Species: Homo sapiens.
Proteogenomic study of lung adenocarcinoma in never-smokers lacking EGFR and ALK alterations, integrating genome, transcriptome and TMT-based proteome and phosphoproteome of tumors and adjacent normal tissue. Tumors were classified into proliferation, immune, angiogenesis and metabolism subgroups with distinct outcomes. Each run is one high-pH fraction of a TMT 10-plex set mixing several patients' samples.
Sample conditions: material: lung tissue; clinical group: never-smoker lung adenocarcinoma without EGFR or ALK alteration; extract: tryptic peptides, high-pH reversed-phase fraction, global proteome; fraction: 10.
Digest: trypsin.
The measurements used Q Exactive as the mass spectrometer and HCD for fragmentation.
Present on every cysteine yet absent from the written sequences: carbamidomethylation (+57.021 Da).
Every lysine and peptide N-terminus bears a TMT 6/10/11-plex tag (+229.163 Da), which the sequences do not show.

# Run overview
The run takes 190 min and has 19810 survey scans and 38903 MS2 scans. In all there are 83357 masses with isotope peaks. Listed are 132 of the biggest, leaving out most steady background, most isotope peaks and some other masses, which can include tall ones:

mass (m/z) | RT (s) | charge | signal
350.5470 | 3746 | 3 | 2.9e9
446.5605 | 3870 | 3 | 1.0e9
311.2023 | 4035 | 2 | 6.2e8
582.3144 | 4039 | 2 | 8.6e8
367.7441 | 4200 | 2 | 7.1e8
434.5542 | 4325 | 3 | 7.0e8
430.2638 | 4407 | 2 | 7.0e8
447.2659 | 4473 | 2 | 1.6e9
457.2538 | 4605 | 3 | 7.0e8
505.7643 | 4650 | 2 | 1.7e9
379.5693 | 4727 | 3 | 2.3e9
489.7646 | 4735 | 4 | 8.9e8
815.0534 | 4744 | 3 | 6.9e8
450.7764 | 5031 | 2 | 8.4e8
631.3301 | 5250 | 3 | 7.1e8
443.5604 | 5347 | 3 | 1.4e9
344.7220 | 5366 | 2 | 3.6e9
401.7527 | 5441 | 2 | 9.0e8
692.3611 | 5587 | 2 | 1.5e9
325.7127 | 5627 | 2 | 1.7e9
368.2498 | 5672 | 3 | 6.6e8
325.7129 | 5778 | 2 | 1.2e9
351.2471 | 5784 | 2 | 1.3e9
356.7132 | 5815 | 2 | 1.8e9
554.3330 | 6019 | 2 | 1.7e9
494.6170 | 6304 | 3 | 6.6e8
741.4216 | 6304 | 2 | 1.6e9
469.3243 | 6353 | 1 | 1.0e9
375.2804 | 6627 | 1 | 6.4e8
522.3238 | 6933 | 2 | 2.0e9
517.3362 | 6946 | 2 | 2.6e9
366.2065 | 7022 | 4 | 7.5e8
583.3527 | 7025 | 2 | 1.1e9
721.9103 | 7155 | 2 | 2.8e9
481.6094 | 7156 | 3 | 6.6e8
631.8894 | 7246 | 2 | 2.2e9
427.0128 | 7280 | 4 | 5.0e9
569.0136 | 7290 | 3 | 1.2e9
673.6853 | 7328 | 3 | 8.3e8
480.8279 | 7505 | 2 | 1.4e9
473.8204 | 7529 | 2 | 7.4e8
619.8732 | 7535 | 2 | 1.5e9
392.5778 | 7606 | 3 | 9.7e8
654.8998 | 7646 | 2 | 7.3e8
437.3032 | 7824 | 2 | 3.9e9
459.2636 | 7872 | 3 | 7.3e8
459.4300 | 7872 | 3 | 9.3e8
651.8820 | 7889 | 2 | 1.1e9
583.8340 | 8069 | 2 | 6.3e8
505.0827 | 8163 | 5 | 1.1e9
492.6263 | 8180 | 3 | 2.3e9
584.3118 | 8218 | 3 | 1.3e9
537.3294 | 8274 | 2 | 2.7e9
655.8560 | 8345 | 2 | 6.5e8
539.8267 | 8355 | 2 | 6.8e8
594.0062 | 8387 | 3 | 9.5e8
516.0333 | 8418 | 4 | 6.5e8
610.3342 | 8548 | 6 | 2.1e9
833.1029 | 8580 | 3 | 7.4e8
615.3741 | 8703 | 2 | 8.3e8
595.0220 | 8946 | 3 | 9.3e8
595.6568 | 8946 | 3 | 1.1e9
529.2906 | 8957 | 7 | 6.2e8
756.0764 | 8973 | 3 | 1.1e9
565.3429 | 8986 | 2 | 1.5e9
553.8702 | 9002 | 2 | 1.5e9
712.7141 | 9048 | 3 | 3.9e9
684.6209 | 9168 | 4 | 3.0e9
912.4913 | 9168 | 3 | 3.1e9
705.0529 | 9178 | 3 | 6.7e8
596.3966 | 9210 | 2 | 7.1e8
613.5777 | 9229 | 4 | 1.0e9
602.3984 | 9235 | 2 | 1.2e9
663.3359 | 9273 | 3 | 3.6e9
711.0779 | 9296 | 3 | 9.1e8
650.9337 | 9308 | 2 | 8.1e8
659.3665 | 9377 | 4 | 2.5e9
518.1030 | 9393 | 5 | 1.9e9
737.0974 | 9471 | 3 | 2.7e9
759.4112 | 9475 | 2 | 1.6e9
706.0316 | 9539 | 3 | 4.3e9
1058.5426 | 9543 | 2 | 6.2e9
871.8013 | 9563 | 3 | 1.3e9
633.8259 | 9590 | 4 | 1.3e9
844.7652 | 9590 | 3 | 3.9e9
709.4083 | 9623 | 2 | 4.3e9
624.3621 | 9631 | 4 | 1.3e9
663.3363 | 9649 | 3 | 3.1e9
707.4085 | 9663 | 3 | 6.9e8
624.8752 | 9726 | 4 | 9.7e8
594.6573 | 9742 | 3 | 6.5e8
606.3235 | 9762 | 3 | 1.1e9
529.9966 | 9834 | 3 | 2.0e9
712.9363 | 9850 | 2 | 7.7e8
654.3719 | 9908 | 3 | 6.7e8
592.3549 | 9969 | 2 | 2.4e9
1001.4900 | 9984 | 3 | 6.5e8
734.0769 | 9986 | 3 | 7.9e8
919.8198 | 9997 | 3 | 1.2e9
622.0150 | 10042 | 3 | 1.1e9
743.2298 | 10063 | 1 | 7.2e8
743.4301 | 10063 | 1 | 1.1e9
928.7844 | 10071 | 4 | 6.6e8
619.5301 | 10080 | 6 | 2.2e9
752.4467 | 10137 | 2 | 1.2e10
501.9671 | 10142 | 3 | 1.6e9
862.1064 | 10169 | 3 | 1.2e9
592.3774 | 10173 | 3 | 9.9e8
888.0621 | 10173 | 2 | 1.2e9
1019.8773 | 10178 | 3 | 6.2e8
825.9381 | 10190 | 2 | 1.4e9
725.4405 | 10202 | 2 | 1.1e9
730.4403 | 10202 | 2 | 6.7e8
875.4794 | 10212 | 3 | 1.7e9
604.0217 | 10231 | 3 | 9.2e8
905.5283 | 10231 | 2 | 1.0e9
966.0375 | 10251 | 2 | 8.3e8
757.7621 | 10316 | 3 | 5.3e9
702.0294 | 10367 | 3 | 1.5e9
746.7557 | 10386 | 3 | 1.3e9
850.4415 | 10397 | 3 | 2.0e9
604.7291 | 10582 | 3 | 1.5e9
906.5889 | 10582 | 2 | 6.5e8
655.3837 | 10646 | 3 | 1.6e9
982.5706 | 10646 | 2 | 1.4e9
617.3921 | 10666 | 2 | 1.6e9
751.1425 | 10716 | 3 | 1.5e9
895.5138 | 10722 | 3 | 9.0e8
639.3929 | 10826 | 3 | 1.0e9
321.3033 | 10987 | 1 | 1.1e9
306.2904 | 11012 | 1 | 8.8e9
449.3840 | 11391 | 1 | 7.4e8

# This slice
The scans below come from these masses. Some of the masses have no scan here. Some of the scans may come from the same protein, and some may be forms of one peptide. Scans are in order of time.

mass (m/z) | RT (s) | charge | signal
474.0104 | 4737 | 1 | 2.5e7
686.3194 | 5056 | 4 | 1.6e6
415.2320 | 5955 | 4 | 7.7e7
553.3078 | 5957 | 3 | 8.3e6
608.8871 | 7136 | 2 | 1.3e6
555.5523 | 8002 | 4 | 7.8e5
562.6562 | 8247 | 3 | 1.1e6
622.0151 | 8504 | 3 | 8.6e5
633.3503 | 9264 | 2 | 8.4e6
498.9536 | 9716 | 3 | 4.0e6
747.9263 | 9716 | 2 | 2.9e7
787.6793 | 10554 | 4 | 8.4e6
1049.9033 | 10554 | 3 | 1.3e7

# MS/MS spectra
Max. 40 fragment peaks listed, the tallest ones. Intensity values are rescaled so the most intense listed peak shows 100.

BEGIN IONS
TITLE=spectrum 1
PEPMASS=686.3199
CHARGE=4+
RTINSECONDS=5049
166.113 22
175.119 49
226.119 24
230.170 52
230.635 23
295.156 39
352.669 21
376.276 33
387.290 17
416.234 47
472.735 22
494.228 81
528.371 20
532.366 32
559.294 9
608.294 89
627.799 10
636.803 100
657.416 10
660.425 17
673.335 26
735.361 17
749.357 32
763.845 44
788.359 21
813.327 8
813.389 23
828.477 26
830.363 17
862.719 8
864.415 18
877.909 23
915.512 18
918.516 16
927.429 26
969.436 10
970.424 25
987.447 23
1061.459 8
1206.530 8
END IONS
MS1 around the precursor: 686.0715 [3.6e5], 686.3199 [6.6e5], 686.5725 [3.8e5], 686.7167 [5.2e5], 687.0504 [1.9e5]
Peaks accounted for:
- 175.12: y1
- 166.11: y2 2+
- 230.64: y3 2+
- 295.16: y4 2+
- 352.67: y5 2+
- 987.45: y8
- 494.23: y8 2+
- 763.85: y13 2+
- 416.23: b2
- 673.34: b5
- 788.36: b6
- 472.74: b7 2+
- 608.29: b10 2+
- 636.80: b11 2+
- 749.36: b13 2+
- 813.39: b14 2+
- 877.91: b15 2+
- 969.44: y8-H2O
- 970.42: y8-NH3
- 927.43: b7-NH3
- 627.80: b11-H2O 2+
- 226.12: internal-PQ
- 230.17: whole tag
Possible sequences:
1. ADAGEDRVGDGPQQEPGEDEERR picked at isotope +1, confident, 99%
Source protein: Chloride intracellular channel protein 6 (CLIC6, Q96NY7)

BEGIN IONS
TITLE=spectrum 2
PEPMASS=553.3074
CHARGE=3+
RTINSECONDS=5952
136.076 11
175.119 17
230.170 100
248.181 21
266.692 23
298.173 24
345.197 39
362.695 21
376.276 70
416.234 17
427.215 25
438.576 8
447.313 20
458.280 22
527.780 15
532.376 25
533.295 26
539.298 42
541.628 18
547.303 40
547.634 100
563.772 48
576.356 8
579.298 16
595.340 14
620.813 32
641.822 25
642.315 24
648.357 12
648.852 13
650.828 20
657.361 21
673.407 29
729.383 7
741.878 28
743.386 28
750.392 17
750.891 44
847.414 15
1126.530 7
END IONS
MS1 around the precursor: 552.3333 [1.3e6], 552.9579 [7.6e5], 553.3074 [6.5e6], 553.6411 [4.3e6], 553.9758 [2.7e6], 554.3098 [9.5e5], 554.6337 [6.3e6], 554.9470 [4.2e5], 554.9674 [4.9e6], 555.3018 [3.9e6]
Peaks accounted for:
- 376.28: y1
- 532.38: y2
- 266.69: y2 2+
- 657.36: y8 2+
- 438.58: y8 3+
- 345.20: b1
- 416.23: b2
- 579.30: b3
- 1126.53: b7
- 563.77: b7 2+
- 641.82: b8 2+
- 648.36: y8-H2O 2+
- 648.85: y8-NH3 2+
- 847.41: b5-NH3
- 547.30: parent-H2O 3+
- 547.63: parent-NH3 3+
- 136.08: immonium Y
- 230.17: whole tag
Possible sequences:
1. DAYREFDRK, confident, 99%
Source protein: Rho GTPase-activating protein 1 (ARHGAP1, Q07960)

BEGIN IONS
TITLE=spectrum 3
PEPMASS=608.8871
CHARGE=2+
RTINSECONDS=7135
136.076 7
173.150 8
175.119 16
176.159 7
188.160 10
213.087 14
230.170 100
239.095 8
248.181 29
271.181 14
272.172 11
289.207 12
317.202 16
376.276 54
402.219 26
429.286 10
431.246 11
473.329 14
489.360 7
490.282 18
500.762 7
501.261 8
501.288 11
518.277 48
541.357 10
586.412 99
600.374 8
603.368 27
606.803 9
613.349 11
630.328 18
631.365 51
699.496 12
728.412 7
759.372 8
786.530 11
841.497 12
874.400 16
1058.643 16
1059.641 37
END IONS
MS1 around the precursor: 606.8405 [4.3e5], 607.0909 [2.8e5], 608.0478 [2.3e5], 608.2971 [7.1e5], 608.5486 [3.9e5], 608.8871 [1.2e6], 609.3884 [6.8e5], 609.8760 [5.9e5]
Peaks accounted for:
- 376.28: y1
- 489.36: y2
- 586.41: y3
- 699.50: y4
- 786.53: y5
- 317.20: b1
- 431.25: b2
- 518.28: b3
- 631.37: b4
- 728.41: b5
- 841.50: b6
- 613.35: b4-H2O
- 289.21: a1
- 490.28: a3
- 603.37: a4
- 600.37: parent-NH3 2+
- 230.17: whole tag
Possible sequences:
1. SNSLPIK, confident, 99%
Source protein: Calmin (CLMN, Q96JQ2)

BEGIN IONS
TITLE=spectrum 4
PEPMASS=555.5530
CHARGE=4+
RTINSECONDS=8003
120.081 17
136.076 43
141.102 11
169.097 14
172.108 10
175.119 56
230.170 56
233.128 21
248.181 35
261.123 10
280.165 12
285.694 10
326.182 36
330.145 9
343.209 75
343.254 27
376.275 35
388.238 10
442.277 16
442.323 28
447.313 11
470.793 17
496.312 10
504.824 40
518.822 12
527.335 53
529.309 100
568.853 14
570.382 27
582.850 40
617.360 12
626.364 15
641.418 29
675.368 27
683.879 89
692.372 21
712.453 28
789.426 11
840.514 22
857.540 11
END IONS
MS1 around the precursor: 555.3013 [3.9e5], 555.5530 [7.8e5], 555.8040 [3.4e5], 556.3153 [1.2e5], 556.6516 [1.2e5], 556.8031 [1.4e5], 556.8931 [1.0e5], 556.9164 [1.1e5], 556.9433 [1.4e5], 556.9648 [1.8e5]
Peaks accounted for:
- 175.12: y1
- 343.21: y3
- 172.11: y3 2+
- 442.28: y4
- 529.31: y5
- 692.37: y6
- 789.43: y7
- 343.25: b1
- 442.32: b2
- 570.38: b3
- 641.42: b4
- 712.45: b5
- 840.51: b6
- 326.18: y3-NH3
- 141.10: internal-PA-CO
- 169.10: internal-PA
- 233.13: internal-PY-CO
- 261.12: internal-PY
- 136.08: immonium Y
- 230.17: whole tag
Possible sequences:
1. LVQAAQM[+15.9949]LQSDPYSVPAR, probable, 90%
Source protein: Vinculin (VCL, P18206)

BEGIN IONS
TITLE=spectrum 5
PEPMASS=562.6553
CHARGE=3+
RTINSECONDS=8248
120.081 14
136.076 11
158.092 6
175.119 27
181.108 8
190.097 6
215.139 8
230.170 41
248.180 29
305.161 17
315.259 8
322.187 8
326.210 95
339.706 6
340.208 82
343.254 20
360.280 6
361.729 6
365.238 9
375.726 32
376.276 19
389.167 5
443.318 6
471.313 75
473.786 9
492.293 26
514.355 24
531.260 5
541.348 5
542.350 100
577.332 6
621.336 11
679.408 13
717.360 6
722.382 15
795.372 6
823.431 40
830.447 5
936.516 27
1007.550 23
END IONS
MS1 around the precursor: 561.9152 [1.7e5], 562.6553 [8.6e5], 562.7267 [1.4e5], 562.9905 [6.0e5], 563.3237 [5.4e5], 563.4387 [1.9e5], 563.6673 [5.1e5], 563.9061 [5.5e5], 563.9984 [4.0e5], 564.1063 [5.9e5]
Peaks accounted for:
- 175.12: y1
- 322.19: y2
- 492.29: y4
- 621.34: y5
- 722.38: y6
- 823.43: y7
- 936.52: y8
- 1007.55: y9
- 343.25: b1
- 471.31: b2
- 542.35: b3
- 679.41: b4
- 340.21: b4 2+
- 375.73: b5 2+
- 158.09: y1-NH3
- 305.16: y2-NH3
- 473.79: b7-H2O 2+
- 315.26: a1
- 443.32: a2
- 514.36: a3
- 215.14: internal-LT
- 389.17: internal-TTEG
- 120.08: immonium F
- 230.17: whole tag
Possible sequences:
1. LQAHALTTEGIFR, confident, 99%
Source protein: Rho GTPase-activating protein 1 (ARHGAP1, Q07960)

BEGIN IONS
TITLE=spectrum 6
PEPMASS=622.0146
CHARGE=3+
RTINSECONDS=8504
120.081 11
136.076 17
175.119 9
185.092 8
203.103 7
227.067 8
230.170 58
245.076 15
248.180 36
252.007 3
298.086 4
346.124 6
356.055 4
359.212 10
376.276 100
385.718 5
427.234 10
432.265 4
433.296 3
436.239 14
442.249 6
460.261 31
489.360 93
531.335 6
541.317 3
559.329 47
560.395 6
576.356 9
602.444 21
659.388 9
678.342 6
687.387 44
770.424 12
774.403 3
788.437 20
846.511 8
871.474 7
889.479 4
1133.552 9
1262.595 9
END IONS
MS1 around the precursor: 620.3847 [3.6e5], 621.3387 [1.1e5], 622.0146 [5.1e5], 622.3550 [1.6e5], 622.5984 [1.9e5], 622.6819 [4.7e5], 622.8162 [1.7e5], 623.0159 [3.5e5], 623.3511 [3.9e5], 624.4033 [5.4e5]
Peaks accounted for:
- 376.28: y1
- 489.36: y2
- 602.44: y3
- 846.51: y5
- 359.21: b1
- 460.26: b2
- 559.33: b3
- 687.39: b4
- 788.44: b5
- 889.48: b6
- 1133.55: b8
- 1262.60: b9
- 442.25: b2-H2O
- 541.32: b3-H2O
- 770.42: b5-H2O
- 871.47: b6-H2O
- 432.27: a2
- 531.34: a3
- 659.39: a4
- 185.09: internal-TT-H2O
- 203.10: internal-TT
- 227.07: internal-ED-H2O
- 245.08: internal-ED
- 346.12: internal-TED
- 230.17: whole tag
Possible sequences:
1. ETVQTTEDQ[+0.9840]ILK, confident, 99%
Source protein: Vinculin (VCL, P18206)

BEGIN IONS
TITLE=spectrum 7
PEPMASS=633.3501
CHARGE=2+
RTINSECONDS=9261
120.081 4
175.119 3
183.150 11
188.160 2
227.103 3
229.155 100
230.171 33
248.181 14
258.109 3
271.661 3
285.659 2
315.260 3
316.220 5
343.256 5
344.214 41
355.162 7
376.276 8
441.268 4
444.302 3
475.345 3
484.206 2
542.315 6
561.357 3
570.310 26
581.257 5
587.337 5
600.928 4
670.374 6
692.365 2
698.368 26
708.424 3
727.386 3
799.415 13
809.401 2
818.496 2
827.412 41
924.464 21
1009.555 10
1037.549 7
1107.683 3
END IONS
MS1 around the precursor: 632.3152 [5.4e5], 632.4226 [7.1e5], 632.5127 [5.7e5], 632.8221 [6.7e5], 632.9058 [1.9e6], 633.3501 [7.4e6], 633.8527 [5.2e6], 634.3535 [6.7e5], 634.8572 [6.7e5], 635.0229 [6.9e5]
Peaks accounted for:
- 229.16: y2
- 344.21: b1
- 441.27: b2
- 570.31: b3
- 698.37: b4
- 827.41: b5
- 924.46: b6
- 1037.55: b7
- 809.40: b5-H2O
- 316.22: a1
- 542.32: a3
- 670.37: a4
- 799.42: a5
- 1009.56: a7
- 227.10: internal-PE
- 258.11: internal-EQ
- 355.16: internal-PEQ
- 484.21: internal-PEQE
- 581.26: internal-PEQEP
- 230.17: whole tag
Possible sequences:
1. NPEQEPIPI, confident, 99%
Source protein: Rho GTPase-activating protein 1 (ARHGAP1, Q07960)

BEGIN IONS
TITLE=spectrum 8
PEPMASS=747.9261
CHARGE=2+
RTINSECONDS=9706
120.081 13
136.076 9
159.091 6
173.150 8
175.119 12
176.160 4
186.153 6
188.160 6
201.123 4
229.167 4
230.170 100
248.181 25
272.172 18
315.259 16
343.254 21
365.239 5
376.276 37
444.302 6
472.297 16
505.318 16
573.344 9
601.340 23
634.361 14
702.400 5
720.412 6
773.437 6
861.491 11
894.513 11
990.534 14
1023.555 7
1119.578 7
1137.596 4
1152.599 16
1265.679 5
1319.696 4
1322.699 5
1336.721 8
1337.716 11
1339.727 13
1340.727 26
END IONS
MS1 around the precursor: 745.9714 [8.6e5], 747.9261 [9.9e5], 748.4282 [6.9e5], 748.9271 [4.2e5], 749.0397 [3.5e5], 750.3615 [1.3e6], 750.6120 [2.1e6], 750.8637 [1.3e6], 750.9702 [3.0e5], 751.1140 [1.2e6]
Peaks accounted for:
- 376.28: y1
- 505.32: y2
- 634.36: y3
- 894.51: y5
- 1023.56: y6
- 1152.60: y7
- 343.25: b1
- 472.30: b2
- 601.34: b3
- 861.49: b5
- 990.53: b6
- 1119.58: b7
- 315.26: a1
- 444.30: a2
- 573.34: a3
- 120.08: immonium F
- 230.17: whole tag
Possible sequences:
1. IEEFLEEK, confident, 99%
Source protein: Chloride intracellular channel protein 6 (CLIC6, Q96NY7)

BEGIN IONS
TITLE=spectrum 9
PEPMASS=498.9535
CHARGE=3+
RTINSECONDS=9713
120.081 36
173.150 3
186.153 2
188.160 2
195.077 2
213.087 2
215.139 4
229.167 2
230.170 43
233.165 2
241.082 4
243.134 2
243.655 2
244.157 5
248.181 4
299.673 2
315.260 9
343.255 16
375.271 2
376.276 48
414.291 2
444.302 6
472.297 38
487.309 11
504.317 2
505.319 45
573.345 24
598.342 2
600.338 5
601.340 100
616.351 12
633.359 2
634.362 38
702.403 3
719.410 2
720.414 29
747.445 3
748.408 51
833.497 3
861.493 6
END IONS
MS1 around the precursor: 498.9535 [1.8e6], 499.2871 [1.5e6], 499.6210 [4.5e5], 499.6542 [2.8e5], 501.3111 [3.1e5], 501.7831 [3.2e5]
Same neutral mass as scan 8, in a different charge state and at about the same time. The peaks in common include scan 8's b1, b2, b3, b5, y1, y2 and y3.
Peaks accounted for:
- 376.28: y1
- 505.32: y2
- 634.36: y3
- 747.45: y4
- 343.26: b1
- 472.30: b2
- 601.34: b3
- 748.41: b4
- 861.49: b5
- 487.31: y2-H2O
- 244.16: y2-H2O 2+
- 616.35: y3-H2O
- 315.26: a1
- 444.30: a2
- 573.35: a3
- 720.41: a4
- 833.50: a5
- 215.14: internal-LE-CO
- 243.13: internal-LE
- 120.08: immonium F
- 230.17: whole tag
Possible sequences:
1. IEEFLEEK, confident, 99%
Source protein: Chloride intracellular channel protein 6 (CLIC6, Q96NY7)

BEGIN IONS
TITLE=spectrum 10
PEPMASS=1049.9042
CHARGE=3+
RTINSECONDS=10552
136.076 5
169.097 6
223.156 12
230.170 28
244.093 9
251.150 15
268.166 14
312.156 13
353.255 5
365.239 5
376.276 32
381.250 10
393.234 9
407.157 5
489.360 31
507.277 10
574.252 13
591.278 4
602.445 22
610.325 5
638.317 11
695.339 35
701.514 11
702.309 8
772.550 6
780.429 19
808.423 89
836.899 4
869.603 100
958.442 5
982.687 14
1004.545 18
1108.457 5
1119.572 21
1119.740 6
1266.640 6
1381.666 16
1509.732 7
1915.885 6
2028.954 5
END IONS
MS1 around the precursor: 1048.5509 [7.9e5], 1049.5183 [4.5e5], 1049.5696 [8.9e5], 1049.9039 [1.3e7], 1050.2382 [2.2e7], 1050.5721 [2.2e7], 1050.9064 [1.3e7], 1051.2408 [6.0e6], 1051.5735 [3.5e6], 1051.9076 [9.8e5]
Peaks accounted for:
- 376.28: y1
- 489.36: y2
- 602.45: y3
- 701.51: y4
- 772.55: y5
- 869.60: y6
- 982.69: y7
- 1119.74: y8
- 393.23: b1
- 507.28: b2
- 638.32: b3
- 695.34: b4
- 808.42: b5
- 1004.55: b7
- 1119.57: b8
- 1266.64: b9
- 1381.67: b10
- 1509.73: b11
- 1915.89: b14
- 2028.95: b15
- 365.24: a1
- 610.33: a3
- 780.43: a5
- 169.10: internal-PA
- 223.16: internal-LH-CO
- 244.09: internal-DQ
- 251.15: internal-LH
- 268.17: internal-GLP
- 312.16: internal-PVD
- 381.25: internal-LPAV
- 407.16: internal-DQY
- 574.25: internal-PVDFD
- 702.31: internal-PVDFDQ
- 136.08: immonium Y
- 230.17: whole tag
Possible sequences:
1. YNMGLPVDFDQYNELHLPAVILK, confident, 99%
Source protein: Rho GTPase-activating protein 1 (ARHGAP1, Q07960)

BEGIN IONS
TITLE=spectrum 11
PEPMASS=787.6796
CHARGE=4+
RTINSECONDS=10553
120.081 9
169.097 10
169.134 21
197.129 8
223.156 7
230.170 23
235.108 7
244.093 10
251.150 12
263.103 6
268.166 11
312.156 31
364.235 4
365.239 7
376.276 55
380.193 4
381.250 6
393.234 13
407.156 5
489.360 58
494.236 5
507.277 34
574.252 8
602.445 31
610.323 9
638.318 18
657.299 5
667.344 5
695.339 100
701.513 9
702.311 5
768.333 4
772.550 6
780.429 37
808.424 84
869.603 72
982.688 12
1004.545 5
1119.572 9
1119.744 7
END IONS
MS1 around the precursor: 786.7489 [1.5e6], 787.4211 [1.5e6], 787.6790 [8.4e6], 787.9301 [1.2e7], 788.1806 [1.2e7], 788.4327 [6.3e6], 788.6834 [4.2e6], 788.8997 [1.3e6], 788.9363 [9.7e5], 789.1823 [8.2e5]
The same neutral mass as scan 10, at another charge and at about the same time. The peaks in common include scan 10's y1, y2, y3, y4, y5, y6, y7 and y8.
Peaks accounted for:
- 376.28: y1
- 489.36: y2
- 602.45: y3
- 701.51: y4
- 772.55: y5
- 869.60: y6
- 982.69: y7
- 1119.74: y8
- 393.23: b1
- 507.28: b2
- 638.32: b3
- 695.34: b4
- 808.42: b5
- 1004.55: b7
- 1119.57: b8
- 365.24: a1
- 610.32: a3
- 667.34: a4
- 780.43: a5
- 169.10: internal-PA
- 169.13: internal-PV-CO
- 197.13: internal-PV
- 223.16: internal-LH-CO
- 235.11: internal-DF-CO
- 244.09: internal-DQ
- 251.15: internal-LH
- 263.10: internal-DF
- 268.17: internal-GLP
- 312.16: internal-PVD
- 364.24: internal-LHL
- 380.19: internal-ELH
- 381.25: internal-LPAV
- 407.16: internal-DQY
- 494.24: internal-NELH
- 574.25: internal-PVDFD
- 702.31: internal-PVDFDQ
- 120.08: immonium F
- 230.17: whole tag
Possible sequences:
1. YNMGLPVDFDQYNELHLPAVILK, confident, 99%
Source protein: Rho GTPase-activating protein 1 (ARHGAP1, Q07960)

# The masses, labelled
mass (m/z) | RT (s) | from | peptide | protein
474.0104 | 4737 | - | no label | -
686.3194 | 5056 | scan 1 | ADAGEDRVGDGPQQEPGEDEERR picked at isotope +1 | CLIC6
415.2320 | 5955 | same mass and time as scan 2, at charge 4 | DAYREFDRK | ARHGAP1
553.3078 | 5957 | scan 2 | DAYREFDRK | ARHGAP1
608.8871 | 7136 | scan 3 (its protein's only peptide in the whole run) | SNSLPIK | CLMN (rests on one peptide)
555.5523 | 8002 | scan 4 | LVQAAQM[+15.9949]LQSDPYSVPAR | VCL
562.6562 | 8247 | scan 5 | LQAHALTTEGIFR | ARHGAP1
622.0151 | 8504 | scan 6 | ETVQTTEDQ[+0.9840]ILK | VCL
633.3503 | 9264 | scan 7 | NPEQEPIPI | ARHGAP1
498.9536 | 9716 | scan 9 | IEEFLEEK | CLIC6
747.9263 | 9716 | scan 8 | IEEFLEEK | CLIC6
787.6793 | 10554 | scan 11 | YNMGLPVDFDQYNELHLPAVILK | ARHGAP1
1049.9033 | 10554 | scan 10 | YNMGLPVDFDQYNELHLPAVILK | ARHGAP1

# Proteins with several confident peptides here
- Scans 1, 8 and 9: 2 peptides of Chloride intracellular channel protein 6 (CLIC6, Q96NY7). These scans cover residues 352-374 and 543-550 of its 704 residues.
- Scans 2, 5, 7, 10 and 11: 4 peptides of Rho GTPase-activating protein 1 (ARHGAP1, Q07960). These scans cover residues 142-150, 253-261, 270-282 and 297-319 of its 439 residues.
- Scans 4 and 6: 2 peptides of Vinculin (VCL, P18206). These scans cover residues 60-71 and 88-105 of its 1134 residues.